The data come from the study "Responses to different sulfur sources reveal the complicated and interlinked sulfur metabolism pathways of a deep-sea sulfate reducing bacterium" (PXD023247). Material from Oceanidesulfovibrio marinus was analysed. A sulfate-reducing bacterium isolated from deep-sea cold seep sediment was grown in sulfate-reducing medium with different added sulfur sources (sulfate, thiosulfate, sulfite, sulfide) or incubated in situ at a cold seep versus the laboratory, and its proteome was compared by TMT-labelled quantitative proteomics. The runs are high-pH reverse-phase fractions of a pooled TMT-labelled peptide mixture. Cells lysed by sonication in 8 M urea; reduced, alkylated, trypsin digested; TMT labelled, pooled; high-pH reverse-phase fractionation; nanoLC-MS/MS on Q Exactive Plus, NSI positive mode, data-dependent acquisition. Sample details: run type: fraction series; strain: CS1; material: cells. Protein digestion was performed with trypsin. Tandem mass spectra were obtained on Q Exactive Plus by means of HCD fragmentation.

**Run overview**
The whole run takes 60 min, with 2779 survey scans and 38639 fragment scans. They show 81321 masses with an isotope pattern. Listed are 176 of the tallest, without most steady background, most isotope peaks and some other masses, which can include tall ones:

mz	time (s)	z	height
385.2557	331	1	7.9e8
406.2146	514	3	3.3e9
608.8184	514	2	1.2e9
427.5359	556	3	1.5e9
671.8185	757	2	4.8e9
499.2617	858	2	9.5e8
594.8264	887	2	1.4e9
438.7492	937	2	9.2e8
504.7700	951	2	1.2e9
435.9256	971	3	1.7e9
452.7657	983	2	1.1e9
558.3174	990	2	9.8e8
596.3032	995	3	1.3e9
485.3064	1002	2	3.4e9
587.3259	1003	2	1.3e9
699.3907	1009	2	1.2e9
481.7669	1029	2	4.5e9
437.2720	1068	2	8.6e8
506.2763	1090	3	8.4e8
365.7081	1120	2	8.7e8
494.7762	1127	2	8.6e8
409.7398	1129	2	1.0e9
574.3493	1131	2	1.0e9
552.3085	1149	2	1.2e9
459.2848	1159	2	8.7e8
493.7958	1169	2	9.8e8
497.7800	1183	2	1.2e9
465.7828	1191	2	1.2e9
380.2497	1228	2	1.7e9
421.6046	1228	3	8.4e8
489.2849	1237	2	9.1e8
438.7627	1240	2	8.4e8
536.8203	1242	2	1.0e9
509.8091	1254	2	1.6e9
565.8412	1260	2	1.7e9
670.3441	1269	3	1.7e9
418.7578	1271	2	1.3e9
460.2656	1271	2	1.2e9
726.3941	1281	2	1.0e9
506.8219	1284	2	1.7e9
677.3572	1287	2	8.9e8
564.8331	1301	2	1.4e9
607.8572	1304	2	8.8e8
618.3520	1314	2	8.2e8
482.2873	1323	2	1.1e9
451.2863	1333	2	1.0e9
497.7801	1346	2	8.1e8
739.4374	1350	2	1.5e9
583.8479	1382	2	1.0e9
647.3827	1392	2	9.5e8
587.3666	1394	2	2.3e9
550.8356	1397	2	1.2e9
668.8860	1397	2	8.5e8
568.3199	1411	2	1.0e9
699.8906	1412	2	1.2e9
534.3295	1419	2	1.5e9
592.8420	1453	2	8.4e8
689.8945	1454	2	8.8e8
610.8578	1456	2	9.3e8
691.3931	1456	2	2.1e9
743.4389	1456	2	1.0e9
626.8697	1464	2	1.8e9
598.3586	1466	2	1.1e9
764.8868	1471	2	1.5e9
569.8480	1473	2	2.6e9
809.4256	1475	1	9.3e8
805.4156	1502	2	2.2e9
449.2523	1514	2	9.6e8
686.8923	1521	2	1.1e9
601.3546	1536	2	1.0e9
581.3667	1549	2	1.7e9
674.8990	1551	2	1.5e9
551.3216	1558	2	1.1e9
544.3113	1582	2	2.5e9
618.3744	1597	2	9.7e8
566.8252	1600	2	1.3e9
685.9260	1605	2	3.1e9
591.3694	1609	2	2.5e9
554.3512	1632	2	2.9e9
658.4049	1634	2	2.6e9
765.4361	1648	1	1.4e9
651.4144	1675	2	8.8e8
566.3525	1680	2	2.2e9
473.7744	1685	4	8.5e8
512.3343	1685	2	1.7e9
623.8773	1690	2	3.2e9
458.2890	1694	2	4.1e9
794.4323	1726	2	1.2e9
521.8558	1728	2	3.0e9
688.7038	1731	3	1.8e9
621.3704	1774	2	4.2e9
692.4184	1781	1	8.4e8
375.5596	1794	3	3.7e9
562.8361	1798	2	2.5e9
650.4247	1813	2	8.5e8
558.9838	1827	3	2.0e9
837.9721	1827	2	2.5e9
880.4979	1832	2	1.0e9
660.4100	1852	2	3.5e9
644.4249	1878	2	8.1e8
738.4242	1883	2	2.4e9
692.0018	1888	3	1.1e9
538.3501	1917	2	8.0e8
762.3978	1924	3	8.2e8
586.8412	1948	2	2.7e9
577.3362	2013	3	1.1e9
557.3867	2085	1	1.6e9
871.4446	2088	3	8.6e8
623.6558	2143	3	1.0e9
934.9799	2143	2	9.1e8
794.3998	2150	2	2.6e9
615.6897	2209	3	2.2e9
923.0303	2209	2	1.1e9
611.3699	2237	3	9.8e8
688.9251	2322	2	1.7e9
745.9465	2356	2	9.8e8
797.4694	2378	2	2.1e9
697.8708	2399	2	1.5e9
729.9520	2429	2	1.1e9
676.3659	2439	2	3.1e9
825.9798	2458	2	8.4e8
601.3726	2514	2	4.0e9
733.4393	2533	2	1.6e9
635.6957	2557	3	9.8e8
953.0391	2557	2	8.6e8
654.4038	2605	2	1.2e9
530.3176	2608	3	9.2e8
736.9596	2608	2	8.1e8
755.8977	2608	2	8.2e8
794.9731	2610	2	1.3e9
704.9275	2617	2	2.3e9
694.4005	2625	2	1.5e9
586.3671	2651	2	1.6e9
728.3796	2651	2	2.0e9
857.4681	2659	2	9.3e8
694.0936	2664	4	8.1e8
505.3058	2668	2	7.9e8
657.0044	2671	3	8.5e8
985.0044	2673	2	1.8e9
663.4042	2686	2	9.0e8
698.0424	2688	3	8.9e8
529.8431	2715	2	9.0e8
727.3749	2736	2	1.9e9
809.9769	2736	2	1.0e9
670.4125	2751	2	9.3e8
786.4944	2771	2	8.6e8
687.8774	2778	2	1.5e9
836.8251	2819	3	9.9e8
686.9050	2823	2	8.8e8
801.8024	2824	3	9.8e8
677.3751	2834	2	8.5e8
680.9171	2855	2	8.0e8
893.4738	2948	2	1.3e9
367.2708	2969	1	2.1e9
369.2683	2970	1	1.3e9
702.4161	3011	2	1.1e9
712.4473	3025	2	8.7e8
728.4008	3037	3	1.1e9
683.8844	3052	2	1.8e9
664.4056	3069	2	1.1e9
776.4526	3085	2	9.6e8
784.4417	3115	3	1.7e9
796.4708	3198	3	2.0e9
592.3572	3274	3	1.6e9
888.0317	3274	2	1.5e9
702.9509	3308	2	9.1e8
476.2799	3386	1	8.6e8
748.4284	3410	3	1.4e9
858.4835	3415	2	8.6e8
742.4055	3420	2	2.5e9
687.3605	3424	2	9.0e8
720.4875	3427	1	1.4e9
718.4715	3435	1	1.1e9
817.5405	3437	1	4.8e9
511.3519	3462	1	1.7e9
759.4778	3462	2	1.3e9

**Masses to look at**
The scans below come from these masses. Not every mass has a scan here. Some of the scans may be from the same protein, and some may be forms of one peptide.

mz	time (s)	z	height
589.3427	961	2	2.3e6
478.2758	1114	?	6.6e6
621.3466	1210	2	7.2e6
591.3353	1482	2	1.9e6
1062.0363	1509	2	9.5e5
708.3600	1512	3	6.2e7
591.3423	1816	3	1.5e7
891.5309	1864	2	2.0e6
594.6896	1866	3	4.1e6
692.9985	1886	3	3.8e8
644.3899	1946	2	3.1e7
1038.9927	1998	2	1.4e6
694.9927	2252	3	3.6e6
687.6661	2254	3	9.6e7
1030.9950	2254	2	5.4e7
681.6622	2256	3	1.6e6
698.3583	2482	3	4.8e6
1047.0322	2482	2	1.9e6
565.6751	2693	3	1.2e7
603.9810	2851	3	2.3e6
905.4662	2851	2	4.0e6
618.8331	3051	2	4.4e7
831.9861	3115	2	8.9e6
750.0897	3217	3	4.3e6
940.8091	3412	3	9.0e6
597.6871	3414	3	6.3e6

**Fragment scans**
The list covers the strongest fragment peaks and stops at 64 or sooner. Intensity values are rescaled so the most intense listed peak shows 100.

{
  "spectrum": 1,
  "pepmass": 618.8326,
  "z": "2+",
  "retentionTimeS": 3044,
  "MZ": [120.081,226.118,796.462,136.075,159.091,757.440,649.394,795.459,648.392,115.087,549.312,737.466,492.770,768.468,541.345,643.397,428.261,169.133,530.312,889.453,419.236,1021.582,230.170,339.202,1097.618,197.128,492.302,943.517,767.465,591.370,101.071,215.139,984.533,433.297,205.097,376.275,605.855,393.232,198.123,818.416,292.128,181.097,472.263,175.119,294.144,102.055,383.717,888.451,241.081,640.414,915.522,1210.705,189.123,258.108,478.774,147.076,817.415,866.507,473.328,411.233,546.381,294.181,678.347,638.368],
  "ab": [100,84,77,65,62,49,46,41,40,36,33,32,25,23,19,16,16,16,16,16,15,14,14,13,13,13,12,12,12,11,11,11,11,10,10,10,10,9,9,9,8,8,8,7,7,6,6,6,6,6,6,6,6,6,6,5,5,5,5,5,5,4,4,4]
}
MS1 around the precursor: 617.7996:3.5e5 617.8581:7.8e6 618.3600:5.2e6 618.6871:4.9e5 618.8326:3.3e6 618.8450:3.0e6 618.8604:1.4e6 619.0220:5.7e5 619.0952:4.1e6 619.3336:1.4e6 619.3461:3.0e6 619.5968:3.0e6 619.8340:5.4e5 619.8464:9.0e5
Labelled peaks:
147.076 y2
294.144 y3
530.312 b3
643.397 b4
757.440 b5
943.517 b6
915.522 a6
101.071 imm. Q
120.081 imm. F
159.091 imm. W
230.170 tag ion
Candidates:
- [TMT6plex]-TQALNWFGA (70%)

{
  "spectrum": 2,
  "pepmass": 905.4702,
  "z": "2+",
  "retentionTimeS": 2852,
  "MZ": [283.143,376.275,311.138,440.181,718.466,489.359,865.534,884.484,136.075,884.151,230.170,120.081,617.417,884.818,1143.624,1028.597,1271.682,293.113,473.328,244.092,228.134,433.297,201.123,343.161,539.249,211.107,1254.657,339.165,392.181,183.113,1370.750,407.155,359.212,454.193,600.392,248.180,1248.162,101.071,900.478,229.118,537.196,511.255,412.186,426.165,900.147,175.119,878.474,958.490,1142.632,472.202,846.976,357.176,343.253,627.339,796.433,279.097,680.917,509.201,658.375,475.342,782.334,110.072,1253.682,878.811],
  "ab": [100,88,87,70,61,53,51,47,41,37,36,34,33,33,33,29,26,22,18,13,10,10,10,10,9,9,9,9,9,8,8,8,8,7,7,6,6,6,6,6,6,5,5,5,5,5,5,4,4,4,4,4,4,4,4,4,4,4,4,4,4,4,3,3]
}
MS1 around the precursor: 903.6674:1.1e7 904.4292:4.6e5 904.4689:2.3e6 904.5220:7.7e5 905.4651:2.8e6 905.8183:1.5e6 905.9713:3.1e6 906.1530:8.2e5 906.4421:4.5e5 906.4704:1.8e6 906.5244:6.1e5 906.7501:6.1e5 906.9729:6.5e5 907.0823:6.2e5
Labelled peaks:
376.275 y1
489.359 y2
617.417 y3
718.466 y4
865.534 y5
1028.597 y6
1143.624 y7
1271.682 y8
1370.750 y9
311.138 b2
440.181 b3
539.249 b4
782.334 b6
600.392 y3-17
1254.657 y8-17
627.339 y8-18^2+
283.143 a2
412.186 a3
511.255 a4
201.123 int EV-28
211.107 int EV-18
228.134 int VQ
229.118 int EV
244.092 int QD
279.097 int DY
293.113 int YE
339.165 int EVQ-18
343.161 int VQD
357.176 int EVQ
392.181 int YEV
407.155 int QDY
426.165 int DYF
472.202 int EVQD
101.071 imm. Q
120.081 imm. F
136.075 imm. Y
230.170 tag ion
Candidates:
- FYEVQDYFTQLK[TMT6plex] (99%)

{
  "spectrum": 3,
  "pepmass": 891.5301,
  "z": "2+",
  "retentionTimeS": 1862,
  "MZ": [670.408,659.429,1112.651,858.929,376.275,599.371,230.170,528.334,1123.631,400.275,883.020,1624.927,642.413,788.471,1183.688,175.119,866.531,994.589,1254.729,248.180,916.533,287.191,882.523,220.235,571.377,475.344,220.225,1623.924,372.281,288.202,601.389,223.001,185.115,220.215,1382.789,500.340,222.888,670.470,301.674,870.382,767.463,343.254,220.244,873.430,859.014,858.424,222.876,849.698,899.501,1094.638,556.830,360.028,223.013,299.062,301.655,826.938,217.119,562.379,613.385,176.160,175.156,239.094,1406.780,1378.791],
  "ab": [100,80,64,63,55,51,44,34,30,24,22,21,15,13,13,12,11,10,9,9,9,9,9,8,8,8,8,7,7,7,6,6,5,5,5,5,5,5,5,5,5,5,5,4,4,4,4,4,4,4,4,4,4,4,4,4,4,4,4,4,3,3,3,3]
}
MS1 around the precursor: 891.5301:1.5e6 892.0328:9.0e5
Labelled peaks:
376.275 y1
475.344 y2
562.379 y3
659.429 y4
788.471 y5
916.533 y6
1112.651 y8
556.830 y8^2+
1183.688 y9
1254.729 y10
1382.789 y11
287.191 b1
400.275 b2
528.334 b3
599.371 b4
670.408 b5
767.463 b6
866.531 b7
994.589 b8
1123.631 b9
1406.780 b12
899.501 y6-17
1094.638 y8-18
372.281 a2
500.340 a3
571.377 a4
642.413 a5
1378.791 a12
882.523 parent-18^2+
883.020 parent-17^2+
230.170 tag ion
Candidates:
- [TMT6plex]-GLQAAPVQEPSVK[TMT6plex] (99%)

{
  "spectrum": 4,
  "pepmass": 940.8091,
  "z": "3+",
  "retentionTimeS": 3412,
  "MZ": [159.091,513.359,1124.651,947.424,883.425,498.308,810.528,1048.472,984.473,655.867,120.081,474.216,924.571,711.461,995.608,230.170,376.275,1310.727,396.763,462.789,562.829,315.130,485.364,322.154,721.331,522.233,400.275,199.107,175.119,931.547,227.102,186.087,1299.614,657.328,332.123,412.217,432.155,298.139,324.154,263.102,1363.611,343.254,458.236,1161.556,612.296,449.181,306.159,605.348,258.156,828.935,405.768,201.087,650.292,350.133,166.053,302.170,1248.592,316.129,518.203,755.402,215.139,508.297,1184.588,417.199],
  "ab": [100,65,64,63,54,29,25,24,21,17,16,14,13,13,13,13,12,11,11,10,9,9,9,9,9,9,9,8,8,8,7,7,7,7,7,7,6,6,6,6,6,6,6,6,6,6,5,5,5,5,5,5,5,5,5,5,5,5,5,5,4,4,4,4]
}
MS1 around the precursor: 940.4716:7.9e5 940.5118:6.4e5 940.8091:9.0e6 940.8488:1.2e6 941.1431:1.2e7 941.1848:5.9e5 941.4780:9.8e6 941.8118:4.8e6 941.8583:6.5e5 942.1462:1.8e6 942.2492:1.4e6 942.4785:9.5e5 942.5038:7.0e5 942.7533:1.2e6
Labelled peaks:
175.119 y1
322.154 y2
522.233 y4
650.292 y5
721.331 y6
947.424 y8
474.216 y8^2+
1048.472 y9
1161.556 y10
1248.592 y11
1363.611 y12
343.254 b1
400.275 b2
513.359 b3
711.461 b5
810.528 b6
924.571 b7
995.608 b8
1124.651 b9
1310.727 b10
258.156 y2-64
458.236 y4-64
657.328 y6-64
883.425 y8-64
984.473 y9-64
1184.588 y11-64
1299.614 y12-64
485.364 a3
186.087 int NA
199.107 int PT
201.087 int AE
215.139 int LT
227.102 int PE
263.102 int FD
298.139 int PEA
302.170 int SLT
315.130 int NAE
316.129 int EW
332.123 int FDS-18
350.133 int FDS
412.217 int PTVN
417.199 int DSLT
449.181 int WFD
612.296 int PTVNAE
120.081 imm. F
159.091 imm. W
230.170 tag ion
Candidates:
- [TMT6plex]-IGIPTVNAEWFDSLTPEAQAEM[Oxidation]R (99%)

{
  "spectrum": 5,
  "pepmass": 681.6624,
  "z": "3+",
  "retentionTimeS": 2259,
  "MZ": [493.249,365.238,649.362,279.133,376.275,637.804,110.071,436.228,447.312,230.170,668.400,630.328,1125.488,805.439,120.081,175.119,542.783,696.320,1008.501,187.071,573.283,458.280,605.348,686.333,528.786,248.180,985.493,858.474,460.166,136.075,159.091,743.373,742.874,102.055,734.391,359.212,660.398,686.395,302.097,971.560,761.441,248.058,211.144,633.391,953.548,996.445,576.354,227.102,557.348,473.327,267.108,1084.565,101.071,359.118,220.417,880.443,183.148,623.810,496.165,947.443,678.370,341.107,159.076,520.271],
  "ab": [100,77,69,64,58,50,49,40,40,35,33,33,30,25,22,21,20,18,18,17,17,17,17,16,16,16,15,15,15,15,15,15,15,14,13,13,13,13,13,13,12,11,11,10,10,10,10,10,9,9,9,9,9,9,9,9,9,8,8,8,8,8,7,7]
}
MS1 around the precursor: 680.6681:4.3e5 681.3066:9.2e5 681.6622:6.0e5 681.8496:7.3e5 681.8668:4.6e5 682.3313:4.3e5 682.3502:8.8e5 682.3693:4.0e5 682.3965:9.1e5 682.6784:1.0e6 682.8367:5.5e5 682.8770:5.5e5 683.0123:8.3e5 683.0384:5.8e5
Labelled peaks:
302.097 y3
359.118 y4
460.166 y5
696.320 b4
880.443 b6
1008.501 b7
573.283 b8^2+
637.804 b9^2+
686.333 b10^2+
742.874 b11^2+
187.071 y2-18
341.107 y4-18
101.071 imm. Q
102.055 imm. E
110.071 imm. H
136.075 imm. Y
230.170 tag ion
743.373 b11^2+ 13C
Candidates:
- [TMT6plex]-GMYDLAQHEPLVTGD[Dehydrated]EG (40%)
- [TMT6plex]-GMYDLAQHEPLVTGDE[Dehydrated]G (25%)
- [TMT6plex]-GMYDLAQHEPLVT[Dehydrated]GDEG (20%)

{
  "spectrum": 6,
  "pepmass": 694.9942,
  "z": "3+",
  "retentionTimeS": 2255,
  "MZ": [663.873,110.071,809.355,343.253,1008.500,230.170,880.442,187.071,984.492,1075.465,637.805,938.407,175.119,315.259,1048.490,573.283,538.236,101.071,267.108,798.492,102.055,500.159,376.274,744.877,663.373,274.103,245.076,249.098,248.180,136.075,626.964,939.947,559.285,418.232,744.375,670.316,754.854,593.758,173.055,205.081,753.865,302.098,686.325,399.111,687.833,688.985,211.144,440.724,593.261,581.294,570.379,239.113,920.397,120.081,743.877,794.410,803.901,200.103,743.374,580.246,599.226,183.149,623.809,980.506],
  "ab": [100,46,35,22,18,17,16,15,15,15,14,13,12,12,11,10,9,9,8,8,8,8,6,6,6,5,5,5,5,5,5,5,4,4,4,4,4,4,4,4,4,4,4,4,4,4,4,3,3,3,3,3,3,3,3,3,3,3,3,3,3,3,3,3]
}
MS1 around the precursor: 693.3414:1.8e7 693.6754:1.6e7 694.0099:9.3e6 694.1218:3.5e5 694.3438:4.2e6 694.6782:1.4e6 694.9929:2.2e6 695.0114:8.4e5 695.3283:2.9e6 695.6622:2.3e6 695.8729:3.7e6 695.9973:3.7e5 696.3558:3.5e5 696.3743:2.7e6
Labelled peaks:
205.081 y2
399.111 y4
500.159 y5
599.226 y6
938.407 y9
1075.465 y10
538.236 y10^2+
418.232 b2
581.294 b3
880.442 b6
1008.500 b7
573.283 b8^2+
637.805 b9^2+
686.325 b10^2+
939.947 b15^2+
187.071 y2-18
920.397 y9-18
593.261 y11-18^2+
593.758 y11-17^2+
980.506 a7
688.985 parent-18^3+
183.149 int PL-28
200.103 int AQ
211.144 int PL
239.113 int HE-28
249.098 int HE-18
267.108 int HE
101.071 imm. Q
102.055 imm. E
110.071 imm. H
136.075 imm. Y
230.170 tag ion
Candidates:
- [TMT6plex]-GMYDLAQHEPLVTGDEG, carrying a sodium ion in place of a proton (+21.982 Da) at an undetermined site (90%)

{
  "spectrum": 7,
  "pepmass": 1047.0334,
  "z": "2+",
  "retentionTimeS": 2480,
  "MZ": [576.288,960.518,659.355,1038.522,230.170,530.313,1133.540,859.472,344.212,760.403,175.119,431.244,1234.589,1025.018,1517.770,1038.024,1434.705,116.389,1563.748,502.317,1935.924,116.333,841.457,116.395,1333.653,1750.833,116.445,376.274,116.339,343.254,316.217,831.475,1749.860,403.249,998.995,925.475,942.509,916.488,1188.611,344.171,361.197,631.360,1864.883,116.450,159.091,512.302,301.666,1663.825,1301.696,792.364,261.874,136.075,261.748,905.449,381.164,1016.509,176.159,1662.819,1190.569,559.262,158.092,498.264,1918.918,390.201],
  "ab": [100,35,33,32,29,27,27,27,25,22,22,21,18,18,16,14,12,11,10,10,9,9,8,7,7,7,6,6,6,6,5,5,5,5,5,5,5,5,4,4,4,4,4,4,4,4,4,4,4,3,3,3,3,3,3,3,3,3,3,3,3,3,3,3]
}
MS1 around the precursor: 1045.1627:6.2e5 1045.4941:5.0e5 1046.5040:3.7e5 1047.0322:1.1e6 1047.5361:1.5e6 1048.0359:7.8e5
Labelled peaks:
175.119 y1
361.197 y2
576.288 y5
792.364 y7
905.449 y8
1133.540 y10
1234.589 y11
1333.653 y12
1434.705 y13
1563.748 y14
1662.819 y15
1749.860 y16
344.212 b1
431.244 b2
530.313 b3
659.355 b4
760.403 b5
859.472 b6
960.518 b7
1188.611 b9
1301.696 b10
1517.770 b12
158.092 y1-17
344.171 y2-17
559.262 y5-17
512.302 b3-18
841.457 b6-18
942.509 b7-18
316.217 a1
403.249 a2
502.317 a3
631.360 a4
831.475 a6
1038.024 parent-18^2+
1038.522 parent-17^2+
159.091 imm. W
230.170 tag ion
1663.825 y15 13C
Candidates:
- [TMT6plex]-NSVETVTPMLTDGGTWR (99%)

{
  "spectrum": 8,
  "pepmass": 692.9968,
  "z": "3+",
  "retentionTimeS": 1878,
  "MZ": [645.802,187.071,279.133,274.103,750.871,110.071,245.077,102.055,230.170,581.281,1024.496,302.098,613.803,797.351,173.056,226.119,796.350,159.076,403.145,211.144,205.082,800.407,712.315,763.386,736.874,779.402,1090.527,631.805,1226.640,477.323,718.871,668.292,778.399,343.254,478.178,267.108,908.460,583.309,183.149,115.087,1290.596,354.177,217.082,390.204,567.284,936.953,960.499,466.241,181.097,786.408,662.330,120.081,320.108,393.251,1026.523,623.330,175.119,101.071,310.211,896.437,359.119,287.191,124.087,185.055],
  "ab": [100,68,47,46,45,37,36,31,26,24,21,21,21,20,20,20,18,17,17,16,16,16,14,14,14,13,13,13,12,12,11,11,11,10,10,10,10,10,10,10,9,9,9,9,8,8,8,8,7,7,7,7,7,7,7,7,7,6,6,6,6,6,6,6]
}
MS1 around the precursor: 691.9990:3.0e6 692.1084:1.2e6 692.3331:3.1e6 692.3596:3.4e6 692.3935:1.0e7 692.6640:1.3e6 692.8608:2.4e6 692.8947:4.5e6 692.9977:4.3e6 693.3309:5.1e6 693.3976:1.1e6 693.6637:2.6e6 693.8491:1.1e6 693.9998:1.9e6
Labelled peaks:
205.082 y2
320.108 y3
478.178 y5
287.191 b1
712.315 b4
896.437 b6
1024.496 b7
581.281 b8^2+
1290.596 b9
645.802 b9^2+
750.871 b11^2+
800.407 b12^2+
936.953 b15^2+
187.071 y2-18
302.098 y3-18
359.119 y4-18
960.499 b7-64
274.103 int TGD
310.211 int PLV
403.145 int TGDE
583.309 int PLVTGD
101.071 imm. Q
102.055 imm. E
110.071 imm. H
230.170 tag ion
Candidates:
- [TMT6plex]-GM[Oxidation]YDLAQHEPLVTGDEG (99%)

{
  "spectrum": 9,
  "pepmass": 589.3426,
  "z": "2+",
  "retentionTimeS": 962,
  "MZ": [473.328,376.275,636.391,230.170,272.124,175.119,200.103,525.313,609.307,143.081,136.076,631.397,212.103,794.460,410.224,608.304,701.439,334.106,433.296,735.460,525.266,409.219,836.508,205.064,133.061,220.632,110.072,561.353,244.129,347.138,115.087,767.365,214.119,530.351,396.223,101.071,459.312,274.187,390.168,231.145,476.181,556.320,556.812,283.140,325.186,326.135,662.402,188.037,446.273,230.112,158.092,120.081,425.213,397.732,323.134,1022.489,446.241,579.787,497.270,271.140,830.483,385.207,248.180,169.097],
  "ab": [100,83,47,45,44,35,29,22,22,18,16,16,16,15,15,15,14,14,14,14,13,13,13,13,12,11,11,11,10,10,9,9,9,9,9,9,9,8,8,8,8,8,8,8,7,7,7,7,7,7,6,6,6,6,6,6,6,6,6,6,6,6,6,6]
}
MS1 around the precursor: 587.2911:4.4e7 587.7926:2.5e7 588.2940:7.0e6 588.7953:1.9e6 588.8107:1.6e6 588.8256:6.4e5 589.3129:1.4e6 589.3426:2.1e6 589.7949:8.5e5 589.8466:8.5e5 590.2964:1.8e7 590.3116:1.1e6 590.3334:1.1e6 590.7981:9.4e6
Labelled peaks:
376.275 y1
473.328 y2
636.391 y3
735.460 y4
836.508 y5
143.081 b2
214.119 b3
425.213 b5-18
525.266 b6-17
115.087 a2
271.140 int AAQ
101.071 imm. Q
136.076 imm. Y
230.170 tag ion
Candidates:
- AAAQTVYPK[TMT6plex] (99%)

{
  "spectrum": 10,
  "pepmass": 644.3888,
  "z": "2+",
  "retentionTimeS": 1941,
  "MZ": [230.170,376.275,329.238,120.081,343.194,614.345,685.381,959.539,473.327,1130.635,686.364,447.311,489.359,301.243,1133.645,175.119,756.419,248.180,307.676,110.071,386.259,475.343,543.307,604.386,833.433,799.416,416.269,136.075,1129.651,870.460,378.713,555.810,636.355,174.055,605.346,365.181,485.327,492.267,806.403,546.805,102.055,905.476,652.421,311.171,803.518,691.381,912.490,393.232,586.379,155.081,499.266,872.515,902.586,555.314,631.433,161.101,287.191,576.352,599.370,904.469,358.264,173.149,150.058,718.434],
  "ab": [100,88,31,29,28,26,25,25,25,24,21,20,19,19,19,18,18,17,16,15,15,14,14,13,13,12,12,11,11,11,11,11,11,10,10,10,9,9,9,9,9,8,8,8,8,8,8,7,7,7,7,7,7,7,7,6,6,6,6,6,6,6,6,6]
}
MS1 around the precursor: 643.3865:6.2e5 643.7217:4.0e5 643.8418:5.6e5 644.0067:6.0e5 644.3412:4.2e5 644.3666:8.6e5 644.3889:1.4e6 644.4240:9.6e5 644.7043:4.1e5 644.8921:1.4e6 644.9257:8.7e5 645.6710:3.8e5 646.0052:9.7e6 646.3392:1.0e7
Labelled peaks:
376.275 y1
489.359 y2
652.421 y3
959.539 y6
329.238 b1
416.269 b2
636.355 b4
799.416 b5
358.264 y1-18
301.243 a1
136.075 imm. Y
230.170 tag ion
Candidates:
- [TMT6plex]-VSGYYIK[TMT6plex] (99%)
Probably mixed in: [TMT6plex]-GVVTAAAIK[TMT6plex]/2 at m/z 644.43, with b2 386.259, b3 485.327, b4 586.379, y4 631.433, y6 803.518, y7 902.586

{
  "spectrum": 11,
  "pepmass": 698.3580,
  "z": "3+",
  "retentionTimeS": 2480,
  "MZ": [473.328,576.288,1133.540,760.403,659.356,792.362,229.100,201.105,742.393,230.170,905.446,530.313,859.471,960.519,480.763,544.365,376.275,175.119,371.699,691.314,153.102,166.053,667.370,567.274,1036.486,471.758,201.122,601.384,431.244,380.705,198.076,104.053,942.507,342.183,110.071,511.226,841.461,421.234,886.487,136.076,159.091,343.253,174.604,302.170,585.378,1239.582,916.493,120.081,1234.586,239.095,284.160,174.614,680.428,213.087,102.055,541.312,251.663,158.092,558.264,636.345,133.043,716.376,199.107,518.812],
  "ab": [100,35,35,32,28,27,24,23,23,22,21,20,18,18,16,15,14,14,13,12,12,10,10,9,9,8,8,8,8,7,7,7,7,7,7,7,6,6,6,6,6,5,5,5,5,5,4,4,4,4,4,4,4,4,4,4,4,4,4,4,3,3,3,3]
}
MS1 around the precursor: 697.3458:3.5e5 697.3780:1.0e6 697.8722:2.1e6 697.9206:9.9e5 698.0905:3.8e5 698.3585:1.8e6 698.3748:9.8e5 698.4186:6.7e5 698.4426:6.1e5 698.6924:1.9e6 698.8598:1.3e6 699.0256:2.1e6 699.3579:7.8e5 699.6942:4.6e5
The same neutral mass as scan 7, at another charge and at about the same time. Recurring here: scan 7's b6, b7, y1, y5, y7, y8, y10 and y11.
Labelled peaks:
175.119 y1
576.288 y5
691.314 y6
792.362 y7
905.446 y8
1036.486 y9
1133.540 y10
567.274 y10^2+
1234.586 y11
431.244 b2
530.313 b3
659.356 b4
760.403 b5
859.471 b6
960.519 b7
158.092 y1-17
558.264 y10-18^2+
742.393 b5-18
841.461 b6-18
942.507 b7-18
199.107 int TP
201.105 int PM-28
201.122 int TV
229.100 int PM
284.160 int TVT-18
302.170 int TVT
342.183 int PML
102.055 imm. E
104.053 imm. M
159.091 imm. W
230.170 tag ion
Candidates:
- [TMT6plex]-NSVETVTPMLTDGGTWR (99%)

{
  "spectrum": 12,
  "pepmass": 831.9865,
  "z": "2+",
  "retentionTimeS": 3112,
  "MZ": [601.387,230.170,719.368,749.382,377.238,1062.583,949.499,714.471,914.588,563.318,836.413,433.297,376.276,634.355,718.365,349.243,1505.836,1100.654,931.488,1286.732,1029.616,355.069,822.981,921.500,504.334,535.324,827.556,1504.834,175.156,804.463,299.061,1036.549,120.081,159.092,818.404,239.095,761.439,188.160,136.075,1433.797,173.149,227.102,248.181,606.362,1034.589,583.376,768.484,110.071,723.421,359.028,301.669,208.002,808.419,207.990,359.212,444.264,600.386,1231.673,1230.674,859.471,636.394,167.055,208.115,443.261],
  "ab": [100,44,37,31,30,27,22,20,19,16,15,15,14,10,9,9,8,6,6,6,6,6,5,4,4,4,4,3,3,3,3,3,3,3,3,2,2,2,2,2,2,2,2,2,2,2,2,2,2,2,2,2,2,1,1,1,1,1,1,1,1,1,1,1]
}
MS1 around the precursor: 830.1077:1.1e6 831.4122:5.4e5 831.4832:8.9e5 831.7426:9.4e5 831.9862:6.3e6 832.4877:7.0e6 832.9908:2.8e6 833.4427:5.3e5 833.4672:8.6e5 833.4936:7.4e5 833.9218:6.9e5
Labelled peaks:
376.276 y1
433.297 y2
504.334 y3
601.387 y4
714.471 y5
827.556 y6
914.588 y7
1029.616 y8
1100.654 y9
1286.732 y10
377.238 b1
563.318 b2
634.355 b3
749.382 b4
836.413 b5
949.499 b6
1062.583 b7
1230.674 b9
583.376 y4-18
818.404 b5-18
931.488 b6-18
349.243 a1
535.324 a2
606.362 a3
808.419 a5
921.500 a6
1034.589 a7
822.981 parent-18^2+
120.081 imm. F
159.092 imm. W
230.170 tag ion
1231.673 b9 13C
Candidates:
- [TMT6plex]-FWADSIIPAGK[TMT6plex] (99%)

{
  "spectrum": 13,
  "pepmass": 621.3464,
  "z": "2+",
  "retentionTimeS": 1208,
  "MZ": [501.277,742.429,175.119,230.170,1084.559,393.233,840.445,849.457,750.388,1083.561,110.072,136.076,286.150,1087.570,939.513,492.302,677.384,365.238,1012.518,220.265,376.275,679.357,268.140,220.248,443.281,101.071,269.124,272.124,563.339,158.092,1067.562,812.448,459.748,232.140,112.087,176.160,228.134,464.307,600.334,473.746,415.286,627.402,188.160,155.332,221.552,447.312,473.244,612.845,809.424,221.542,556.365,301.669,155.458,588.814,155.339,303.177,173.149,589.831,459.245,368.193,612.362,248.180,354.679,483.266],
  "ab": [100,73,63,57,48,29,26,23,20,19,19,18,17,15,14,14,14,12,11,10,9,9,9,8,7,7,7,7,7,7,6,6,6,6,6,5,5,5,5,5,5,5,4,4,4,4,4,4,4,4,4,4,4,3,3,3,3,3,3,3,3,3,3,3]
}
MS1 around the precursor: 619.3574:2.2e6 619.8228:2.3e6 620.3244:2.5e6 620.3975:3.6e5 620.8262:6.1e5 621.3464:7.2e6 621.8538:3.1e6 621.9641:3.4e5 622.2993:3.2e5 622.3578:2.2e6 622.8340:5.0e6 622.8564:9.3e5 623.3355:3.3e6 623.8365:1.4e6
Labelled peaks:
175.119 y1
303.177 y2
679.357 y6
750.388 y7
849.457 y8
393.233 b1
492.302 b2
563.339 b3
677.384 b5
840.445 b6
939.513 b7
158.092 y1-17
286.150 y2-17
365.238 a1
464.307 a2
812.448 a6
228.134 int VAG
101.071 imm. Q
112.087 imm. R-17
136.076 imm. Y
230.170 tag ion
Candidates:
- [TMT6plex]-YVAGGYVQR (99%)
Probably mixed in: [TMT6plex]-GGVLADPTQR/2 at m/z 621.86, with b3 443.281, y4 501.277, b4 556.365, b5 627.402, b6 742.429

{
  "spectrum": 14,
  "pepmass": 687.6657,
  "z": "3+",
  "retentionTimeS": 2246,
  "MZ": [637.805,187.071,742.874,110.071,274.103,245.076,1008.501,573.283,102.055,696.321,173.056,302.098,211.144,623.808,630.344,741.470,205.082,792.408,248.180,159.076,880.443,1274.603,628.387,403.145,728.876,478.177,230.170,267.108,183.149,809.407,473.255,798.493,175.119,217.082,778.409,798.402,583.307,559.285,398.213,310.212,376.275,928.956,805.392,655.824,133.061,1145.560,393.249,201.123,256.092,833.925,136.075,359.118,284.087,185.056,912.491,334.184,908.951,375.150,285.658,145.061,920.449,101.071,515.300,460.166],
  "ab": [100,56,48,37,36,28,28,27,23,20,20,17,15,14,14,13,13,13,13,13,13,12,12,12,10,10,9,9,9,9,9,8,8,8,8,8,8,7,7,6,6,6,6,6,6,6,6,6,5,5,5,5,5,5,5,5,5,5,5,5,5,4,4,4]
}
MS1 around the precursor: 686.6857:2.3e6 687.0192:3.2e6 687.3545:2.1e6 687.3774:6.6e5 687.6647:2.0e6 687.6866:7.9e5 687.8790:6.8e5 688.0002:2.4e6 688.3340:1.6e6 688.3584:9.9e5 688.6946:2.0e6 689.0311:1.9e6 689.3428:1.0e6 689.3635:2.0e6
Against scan 8, this peptide measures about 15.99 Da lighter. Recurring here: that scan's y2 and y5. Moved by the same mass, divided by the ion's charge: scan 8's b4 to 696.321, b6 to 880.443, b7 to 1008.501, b8^2+ to 573.283, b9 to 1274.603.
Labelled peaks:
205.082 y2
478.177 y5
696.321 b4
809.407 b5
880.443 b6
1008.501 b7
1145.560 b8
573.283 b8^2+
1274.603 b9
637.805 b9^2+
742.874 b11^2+
792.408 b12^2+
928.956 b15^2+
187.071 y2-18
302.098 y3-18
359.118 y4-18
460.166 y5-18
833.925 b13-18^2+
920.449 b15-17^2+
145.061 int GD-28
159.076 int TG
173.056 int GD
183.149 int PL-28
201.123 int VT
211.144 int PL
217.082 int DE-28
245.076 int DE
256.092 int TGD-18
267.108 int HE
274.103 int TGD
310.212 int PLV
403.145 int TGDE
583.307 int PLVTGD
101.071 imm. Q
102.055 imm. E
110.071 imm. H
136.075 imm. Y
230.170 tag ion
Candidates:
- [TMT6plex]-GMYDLAQHEPLVTGDEG (99%)

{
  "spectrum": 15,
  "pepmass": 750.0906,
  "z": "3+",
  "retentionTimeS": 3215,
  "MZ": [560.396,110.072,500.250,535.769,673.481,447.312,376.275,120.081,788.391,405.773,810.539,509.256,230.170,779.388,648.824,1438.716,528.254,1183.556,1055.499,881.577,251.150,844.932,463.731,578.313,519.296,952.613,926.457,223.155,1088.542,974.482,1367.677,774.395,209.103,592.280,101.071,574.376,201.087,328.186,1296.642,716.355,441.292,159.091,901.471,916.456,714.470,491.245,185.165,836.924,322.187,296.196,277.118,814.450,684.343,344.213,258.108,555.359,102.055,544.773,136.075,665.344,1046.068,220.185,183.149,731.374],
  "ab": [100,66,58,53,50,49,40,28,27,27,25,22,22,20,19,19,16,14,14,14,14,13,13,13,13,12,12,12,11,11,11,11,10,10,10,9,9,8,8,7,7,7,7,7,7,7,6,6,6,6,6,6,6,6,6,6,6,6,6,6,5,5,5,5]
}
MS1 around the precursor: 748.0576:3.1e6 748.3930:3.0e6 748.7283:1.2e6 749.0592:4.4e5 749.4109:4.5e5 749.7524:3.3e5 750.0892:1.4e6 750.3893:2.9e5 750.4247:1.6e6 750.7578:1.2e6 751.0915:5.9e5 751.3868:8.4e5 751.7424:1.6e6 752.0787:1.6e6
Labelled peaks:
376.275 y1
447.312 y2
560.396 y3
673.481 y4
810.539 y5
405.773 y5^2+
881.577 y6
441.292 y6^2+
952.613 y7
344.213 b1
578.313 b3
665.344 b4
779.388 b5
926.457 b6
1055.499 b7
1183.556 b8
1296.642 b9
1367.677 b10
1438.716 b11
788.391 b12^2+
844.932 b13^2+
901.471 b14^2+
209.103 int AH
223.155 int HI-28
251.150 int HI
258.108 int EQ
277.118 int FE
322.187 int AHI
101.071 imm. Q
102.055 imm. E
110.072 imm. H
120.081 imm. F
136.075 imm. Y
230.170 tag ion
Candidates:
- [TMT6plex]-NYASNFEQLAAHIIAK[TMT6plex] (99%)

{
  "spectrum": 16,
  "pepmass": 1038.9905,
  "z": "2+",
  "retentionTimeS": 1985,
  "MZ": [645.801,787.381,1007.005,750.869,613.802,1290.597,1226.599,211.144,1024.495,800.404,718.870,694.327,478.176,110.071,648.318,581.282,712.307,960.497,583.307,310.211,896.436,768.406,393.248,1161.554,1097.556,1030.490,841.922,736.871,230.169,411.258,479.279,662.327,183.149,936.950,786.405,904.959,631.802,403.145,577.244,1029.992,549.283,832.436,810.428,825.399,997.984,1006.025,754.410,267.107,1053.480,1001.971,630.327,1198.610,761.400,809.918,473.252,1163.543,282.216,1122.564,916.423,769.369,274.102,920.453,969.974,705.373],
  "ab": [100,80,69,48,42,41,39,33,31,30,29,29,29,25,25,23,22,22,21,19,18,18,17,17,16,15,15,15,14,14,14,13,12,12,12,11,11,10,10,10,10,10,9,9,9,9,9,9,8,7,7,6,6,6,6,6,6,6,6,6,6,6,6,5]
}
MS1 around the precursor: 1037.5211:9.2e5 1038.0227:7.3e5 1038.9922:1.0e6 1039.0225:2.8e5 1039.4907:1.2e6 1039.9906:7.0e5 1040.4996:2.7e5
Same neutral mass as scan 8, at another charge, but 2 min later. The peaks in common include scan 8's b7, b8^2+, b9, b9^2+, b11^2+, b12^2+, b15^2+ and y5.
Labelled peaks:
478.176 y5
577.244 y6
787.381 y8
916.423 y9
1053.480 y10
825.399 b5
896.436 b6
1024.495 b7
1161.554 b8
581.282 b8^2+
1290.597 b9
645.801 b9^2+
694.327 b10^2+
750.869 b11^2+
800.404 b12^2+
936.950 b15^2+
769.369 y8-18
648.318 b4-64
761.400 b5-64
832.436 b6-64
960.497 b7-64
1097.556 b8-64
1226.599 b9-64
841.922 b13-18^2+
1029.992 parent-18^2+
183.149 int PL-28
211.144 int PL
267.107 int HE
274.102 int TGD
310.211 int PLV
403.145 int TGDE
411.258 int PLVT
583.307 int PLVTGD
110.071 imm. H
230.169 tag ion
1030.490 parent-18^2+ 13C
Candidates:
- [TMT6plex]-GM[Oxidation]YDLAQHEPLVTGDEG (99%)

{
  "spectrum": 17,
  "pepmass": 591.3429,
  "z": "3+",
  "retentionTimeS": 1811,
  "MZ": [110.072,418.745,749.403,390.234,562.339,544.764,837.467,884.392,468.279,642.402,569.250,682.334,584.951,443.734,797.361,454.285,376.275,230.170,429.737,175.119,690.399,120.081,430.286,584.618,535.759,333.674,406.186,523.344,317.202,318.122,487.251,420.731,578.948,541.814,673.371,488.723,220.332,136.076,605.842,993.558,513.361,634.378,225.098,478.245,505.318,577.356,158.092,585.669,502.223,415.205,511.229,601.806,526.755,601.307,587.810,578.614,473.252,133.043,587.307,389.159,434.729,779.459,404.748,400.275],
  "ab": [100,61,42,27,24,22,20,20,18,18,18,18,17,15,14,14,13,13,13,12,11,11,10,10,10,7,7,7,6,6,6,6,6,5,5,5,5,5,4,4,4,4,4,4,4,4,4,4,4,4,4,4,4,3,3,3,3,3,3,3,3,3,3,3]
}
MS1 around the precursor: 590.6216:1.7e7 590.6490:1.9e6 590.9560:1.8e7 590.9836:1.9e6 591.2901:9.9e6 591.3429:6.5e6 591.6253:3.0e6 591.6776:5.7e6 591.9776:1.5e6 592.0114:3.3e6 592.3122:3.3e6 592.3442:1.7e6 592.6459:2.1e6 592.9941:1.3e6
Labelled peaks:
376.275 y1
505.318 y2
562.339 y3
690.399 y4
837.467 y5
993.558 y7
400.275 b2
513.361 b3
642.402 b4
779.459 b5
390.234 b5^2+
418.745 b6^2+
468.279 b7^2+
541.814 b8^2+
605.842 b9^2+
673.371 y4-17
585.669 parent-17^3+
110.072 imm. H
120.081 imm. F
230.170 tag ion
Candidates:
- [TMT6plex]-VAIEHGVFQGEK[TMT6plex] (99%)

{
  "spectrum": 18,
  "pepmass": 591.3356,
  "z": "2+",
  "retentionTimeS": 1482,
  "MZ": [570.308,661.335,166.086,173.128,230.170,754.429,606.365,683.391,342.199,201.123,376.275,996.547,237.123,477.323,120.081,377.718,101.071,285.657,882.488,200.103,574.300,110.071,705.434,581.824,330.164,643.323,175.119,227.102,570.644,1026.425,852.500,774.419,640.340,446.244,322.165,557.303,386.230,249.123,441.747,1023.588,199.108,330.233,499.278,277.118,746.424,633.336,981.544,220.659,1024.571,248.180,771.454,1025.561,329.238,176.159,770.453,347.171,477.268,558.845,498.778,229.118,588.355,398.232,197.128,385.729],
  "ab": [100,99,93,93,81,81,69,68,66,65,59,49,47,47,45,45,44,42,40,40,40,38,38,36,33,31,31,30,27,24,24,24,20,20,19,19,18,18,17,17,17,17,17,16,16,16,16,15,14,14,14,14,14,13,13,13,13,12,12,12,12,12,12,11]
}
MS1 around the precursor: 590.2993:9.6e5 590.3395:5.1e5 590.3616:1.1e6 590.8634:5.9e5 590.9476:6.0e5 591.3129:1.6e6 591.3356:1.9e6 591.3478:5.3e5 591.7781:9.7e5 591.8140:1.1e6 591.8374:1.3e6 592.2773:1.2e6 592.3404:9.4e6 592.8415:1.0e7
Labelled peaks: no ion series assigned
Candidates: unassigned

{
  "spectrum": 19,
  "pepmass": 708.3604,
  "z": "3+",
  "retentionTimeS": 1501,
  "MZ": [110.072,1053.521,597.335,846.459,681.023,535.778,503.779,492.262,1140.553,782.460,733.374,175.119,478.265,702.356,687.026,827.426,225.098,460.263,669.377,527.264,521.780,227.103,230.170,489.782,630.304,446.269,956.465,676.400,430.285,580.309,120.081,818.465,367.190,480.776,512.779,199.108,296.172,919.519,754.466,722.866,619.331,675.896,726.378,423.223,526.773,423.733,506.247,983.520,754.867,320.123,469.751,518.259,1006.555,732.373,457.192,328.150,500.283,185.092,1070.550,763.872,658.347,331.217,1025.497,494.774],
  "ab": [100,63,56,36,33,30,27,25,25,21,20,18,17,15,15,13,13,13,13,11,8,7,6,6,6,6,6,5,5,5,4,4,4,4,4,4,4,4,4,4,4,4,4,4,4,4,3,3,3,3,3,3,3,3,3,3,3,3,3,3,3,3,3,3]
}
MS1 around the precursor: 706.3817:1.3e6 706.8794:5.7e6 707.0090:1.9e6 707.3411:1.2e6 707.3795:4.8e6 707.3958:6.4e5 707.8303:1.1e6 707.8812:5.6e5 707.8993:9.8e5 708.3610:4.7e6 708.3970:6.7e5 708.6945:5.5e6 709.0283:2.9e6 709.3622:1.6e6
Labelled peaks:
175.119 y1
500.283 y4
597.335 y5
726.378 y6
827.426 y7
956.465 y8
1053.521 y9
527.264 y9^2+
1140.553 y10
506.247 b2
619.331 b3
733.374 b4
846.459 b5
983.520 b6
492.262 b6^2+
1070.550 b7
535.778 b7^2+
763.872 b11^2+
580.309 y5-17
518.259 y9-18^2+
630.304 y11-18^2+
669.377 b4-64
782.460 b5-64
919.519 b6-64
1006.555 b7-64
526.773 b7-18^2+
754.867 b11-18^2+
818.465 a5
687.026 parent-64^3+
702.356 parent-18^3+
185.092 int SP
199.108 int PE-28
225.098 int HS
227.103 int PE
328.150 int PET
423.223 int EPPV
457.192 int PETE
110.072 imm. H
230.170 tag ion
Candidates:
- [TMT6plex]-M[Oxidation]EINLHSPETEPPVER (99%)

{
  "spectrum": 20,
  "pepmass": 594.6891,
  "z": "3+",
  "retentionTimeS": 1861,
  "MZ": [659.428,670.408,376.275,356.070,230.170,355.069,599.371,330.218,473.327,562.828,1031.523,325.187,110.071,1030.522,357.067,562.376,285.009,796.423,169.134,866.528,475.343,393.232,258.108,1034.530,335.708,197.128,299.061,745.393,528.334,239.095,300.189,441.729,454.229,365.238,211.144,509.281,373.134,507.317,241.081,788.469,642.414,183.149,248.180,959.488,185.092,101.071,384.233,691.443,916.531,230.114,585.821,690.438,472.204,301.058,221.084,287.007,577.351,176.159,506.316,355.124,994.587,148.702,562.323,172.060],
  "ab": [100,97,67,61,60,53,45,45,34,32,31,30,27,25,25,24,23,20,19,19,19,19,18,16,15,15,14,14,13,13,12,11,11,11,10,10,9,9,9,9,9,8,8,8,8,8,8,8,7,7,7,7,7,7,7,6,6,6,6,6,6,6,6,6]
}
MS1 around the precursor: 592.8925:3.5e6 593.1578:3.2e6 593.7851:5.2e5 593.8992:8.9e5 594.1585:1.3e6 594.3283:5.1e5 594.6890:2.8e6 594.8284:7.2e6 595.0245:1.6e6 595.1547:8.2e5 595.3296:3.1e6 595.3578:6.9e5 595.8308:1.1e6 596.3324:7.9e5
The same neutral mass as scan 3, in a different charge state and at about the same time. Shared peaks include scan 3's b7, b8, y1, y2, y3, y4, y5 and y6.
Labelled peaks:
376.275 y1
475.343 y2
562.376 y3
659.428 y4
330.218 y4^2+
788.469 y5
916.531 y6
528.334 b3
599.371 b4
670.408 b5
866.528 b7
994.587 b8
642.414 a5
325.187 int PVQ
454.229 int PVQE
101.071 imm. Q
230.170 tag ion
Candidates:
- [TMT6plex]-GLQAAPVQEPSVK[TMT6plex] (99%)

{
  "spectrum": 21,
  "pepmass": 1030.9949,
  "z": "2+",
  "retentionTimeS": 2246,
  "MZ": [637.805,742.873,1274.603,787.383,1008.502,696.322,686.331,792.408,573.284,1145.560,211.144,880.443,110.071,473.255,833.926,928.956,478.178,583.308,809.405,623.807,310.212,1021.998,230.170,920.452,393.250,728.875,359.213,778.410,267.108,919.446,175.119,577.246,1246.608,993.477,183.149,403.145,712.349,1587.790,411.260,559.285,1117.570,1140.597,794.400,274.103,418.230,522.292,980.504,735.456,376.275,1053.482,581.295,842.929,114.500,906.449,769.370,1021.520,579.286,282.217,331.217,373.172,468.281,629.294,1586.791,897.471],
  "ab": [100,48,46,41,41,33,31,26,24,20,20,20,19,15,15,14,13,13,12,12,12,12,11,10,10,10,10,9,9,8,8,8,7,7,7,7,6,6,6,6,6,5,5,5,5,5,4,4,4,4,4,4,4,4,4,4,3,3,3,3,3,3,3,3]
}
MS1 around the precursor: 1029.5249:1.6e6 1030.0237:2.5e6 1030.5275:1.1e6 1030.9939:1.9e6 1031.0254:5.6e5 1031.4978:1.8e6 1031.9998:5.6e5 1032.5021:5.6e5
The same neutral mass as scan 14, at another charge and at about the same time. The peaks in common include scan 14's b8, b8^2+, b9, b9^2+, b11^2+, b12^2+, b15^2+ and y5.
Labelled peaks:
478.178 y5
577.246 y6
787.383 y8
1053.482 y10
418.230 b2
581.295 b3
696.322 b4
809.405 b5
880.443 b6
1008.502 b7
1145.560 b8
573.284 b8^2+
1274.603 b9
637.805 b9^2+
686.331 b10^2+
742.873 b11^2+
792.408 b12^2+
842.929 b13^2+
928.956 b15^2+
993.477 b16^2+
769.370 y8-18
629.294 b9-17^2+
833.926 b13-18^2+
980.504 a7
1117.570 a8
1246.608 a9
183.149 int PL-28
211.144 int PL
267.108 int HE
274.103 int TGD
310.212 int PLV
373.172 int VTGD
403.145 int TGDE
411.260 int PLVT
468.281 int PLVTG
583.308 int PLVTGD
110.071 imm. H
230.170 tag ion
Candidates:
- [TMT6plex]-GMYDLAQHEPLVTGDEG (99%)

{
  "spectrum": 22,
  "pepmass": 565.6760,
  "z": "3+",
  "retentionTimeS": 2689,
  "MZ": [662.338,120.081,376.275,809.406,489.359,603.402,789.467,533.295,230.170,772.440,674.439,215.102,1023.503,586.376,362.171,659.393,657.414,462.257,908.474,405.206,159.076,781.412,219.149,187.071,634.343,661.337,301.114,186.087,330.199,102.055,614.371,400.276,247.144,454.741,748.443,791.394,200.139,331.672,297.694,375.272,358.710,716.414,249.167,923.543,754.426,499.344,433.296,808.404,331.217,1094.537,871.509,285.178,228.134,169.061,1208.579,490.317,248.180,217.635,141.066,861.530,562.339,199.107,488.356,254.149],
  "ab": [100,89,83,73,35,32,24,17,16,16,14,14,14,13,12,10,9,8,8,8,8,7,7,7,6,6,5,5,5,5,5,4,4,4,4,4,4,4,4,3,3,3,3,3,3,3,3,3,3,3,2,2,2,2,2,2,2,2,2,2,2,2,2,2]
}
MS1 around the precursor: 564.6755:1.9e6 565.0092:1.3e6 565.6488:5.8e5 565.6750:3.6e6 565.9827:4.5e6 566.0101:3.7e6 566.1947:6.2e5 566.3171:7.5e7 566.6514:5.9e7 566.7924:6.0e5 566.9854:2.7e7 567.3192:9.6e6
Labelled peaks:
376.275 y1
433.296 y2
562.339 y3
659.393 y4
330.199 y4^2+
400.276 b2
923.543 b7
102.055 imm. E
230.170 tag ion
Candidates:
- [TMT6plex]-GLPPLSELPEGK[TMT6plex] (75%)

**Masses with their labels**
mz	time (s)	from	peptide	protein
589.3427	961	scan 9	AAAQTVYPK[TMT6plex]	C4-dicarboxylate ABC transporter substrate-binding protein (A0A6P1ZK02)
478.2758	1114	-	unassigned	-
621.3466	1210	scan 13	[TMT6plex]-YVAGGYVQR	TVP38/TMEM64 family membrane protein (A0A6P1ZGA2)
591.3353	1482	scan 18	unassigned	-
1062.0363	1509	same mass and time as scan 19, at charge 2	[TMT6plex]-M[Oxidation]EINLHSPETEPPVER	Uncharacterized protein (A0A6P1ZM83)
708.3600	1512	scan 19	[TMT6plex]-M[Oxidation]EINLHSPETEPPVER	Uncharacterized protein (A0A6P1ZM83)
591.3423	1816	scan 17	[TMT6plex]-VAIEHGVFQGEK[TMT6plex]	PAS domain-containing sensor histidine kinase (A0ABX6NH37)
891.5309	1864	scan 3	[TMT6plex]-GLQAAPVQEPSVK[TMT6plex]	TVP38/TMEM64 family membrane protein (A0A6P1ZGA2)
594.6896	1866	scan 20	[TMT6plex]-GLQAAPVQEPSVK[TMT6plex]	TVP38/TMEM64 family membrane protein (A0A6P1ZGA2)
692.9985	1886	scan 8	[TMT6plex]-GM[Oxidation]YDLAQHEPLVTGDEG	Uncharacterized protein (A0A6P1ZM83)
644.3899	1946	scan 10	[TMT6plex]-VSGYYIK[TMT6plex]	DUF4019 domain-containing protein (A0ABX6NH82)
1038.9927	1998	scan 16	[TMT6plex]-GM[Oxidation]YDLAQHEPLVTGDEG	Uncharacterized protein (A0A6P1ZM83)
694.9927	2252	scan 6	[TMT6plex]-GMYDLAQHEPLVTGDEG with a sodium ion in place of a proton (+21.982 Da) (unlocalised)	Uncharacterized protein (A0A6P1ZM83)
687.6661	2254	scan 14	[TMT6plex]-GMYDLAQHEPLVTGDEG	Uncharacterized protein (A0A6P1ZM83)
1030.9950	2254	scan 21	[TMT6plex]-GMYDLAQHEPLVTGDEG	Uncharacterized protein (A0A6P1ZM83)
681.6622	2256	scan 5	[TMT6plex]-GMYDLAQHEPLVTGD[Dehydrated]EG (site uncertain)	Uncharacterized protein (A0A6P1ZM83)
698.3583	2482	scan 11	[TMT6plex]-NSVETVTPMLTDGGTWR	DUF4019 domain-containing protein (A0ABX6NH82)
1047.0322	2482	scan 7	[TMT6plex]-NSVETVTPMLTDGGTWR	DUF4019 domain-containing protein (A0ABX6NH82)
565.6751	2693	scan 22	[TMT6plex]-GLPPLSELPEGK[TMT6plex] (uncertain)	Uncharacterized protein (A0A6P1ZM83), if the peptide is right
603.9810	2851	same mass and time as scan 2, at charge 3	FYEVQDYFTQLK[TMT6plex]	C4-dicarboxylate ABC transporter substrate-binding protein (A0A6P1ZK02)
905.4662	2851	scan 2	FYEVQDYFTQLK[TMT6plex]	C4-dicarboxylate ABC transporter substrate-binding protein (A0A6P1ZK02)
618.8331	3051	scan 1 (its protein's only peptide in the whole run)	[TMT6plex]-TQALNWFGA (uncertain)	betB, if the peptide is right (rests on one peptide)
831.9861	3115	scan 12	[TMT6plex]-FWADSIIPAGK[TMT6plex]	C4-dicarboxylate ABC transporter substrate-binding protein (A0A6P1ZK02)
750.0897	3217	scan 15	[TMT6plex]-NYASNFEQLAAHIIAK[TMT6plex]	PAS domain-containing sensor histidine kinase (A0ABX6NH37)
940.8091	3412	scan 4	[TMT6plex]-IGIPTVNAEWFDSLTPEAQAEM[Oxidation]R	C4-dicarboxylate ABC transporter substrate-binding protein (A0A6P1ZK02)
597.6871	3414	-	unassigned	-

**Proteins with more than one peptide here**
- Scans 2, 4, 9 and 12: 4 peptides of C4-dicarboxylate ABC transporter substrate-binding protein (DQK91_04470, A0A6P1ZK02). These scans cover residues 226-237, 242-264, 266-276 and 311-319 of its 349 residues.
- Scans 3, 13 and 20: 2 peptides of TVP38/TMEM64 family membrane protein (DQK91_10565, A0A6P1ZGA2). These scans cover residues 110-118 and 229-241 of its 242 residues.
- Scans 5, 6, 8, 14, 16, 19 and 21: 2 peptides of Uncharacterized protein (DQK91_07170, A0A6P1ZM83). These scans cover residues 1-16 and 146-162 of its 162 residues. Scan 22 may belong here too.
- Scans 7, 10 and 11: 2 peptides of DUF4019 domain-containing protein (E8L03_13935, A0ABX6NH82). These scans cover residues 135-158 of its 158 residues.
- Scans 15 and 17: 2 peptides of PAS domain-containing sensor histidine kinase (E8L03_10635, A0ABX6NH37). These scans cover residues 101-112 and 146-161 of its 355 residues.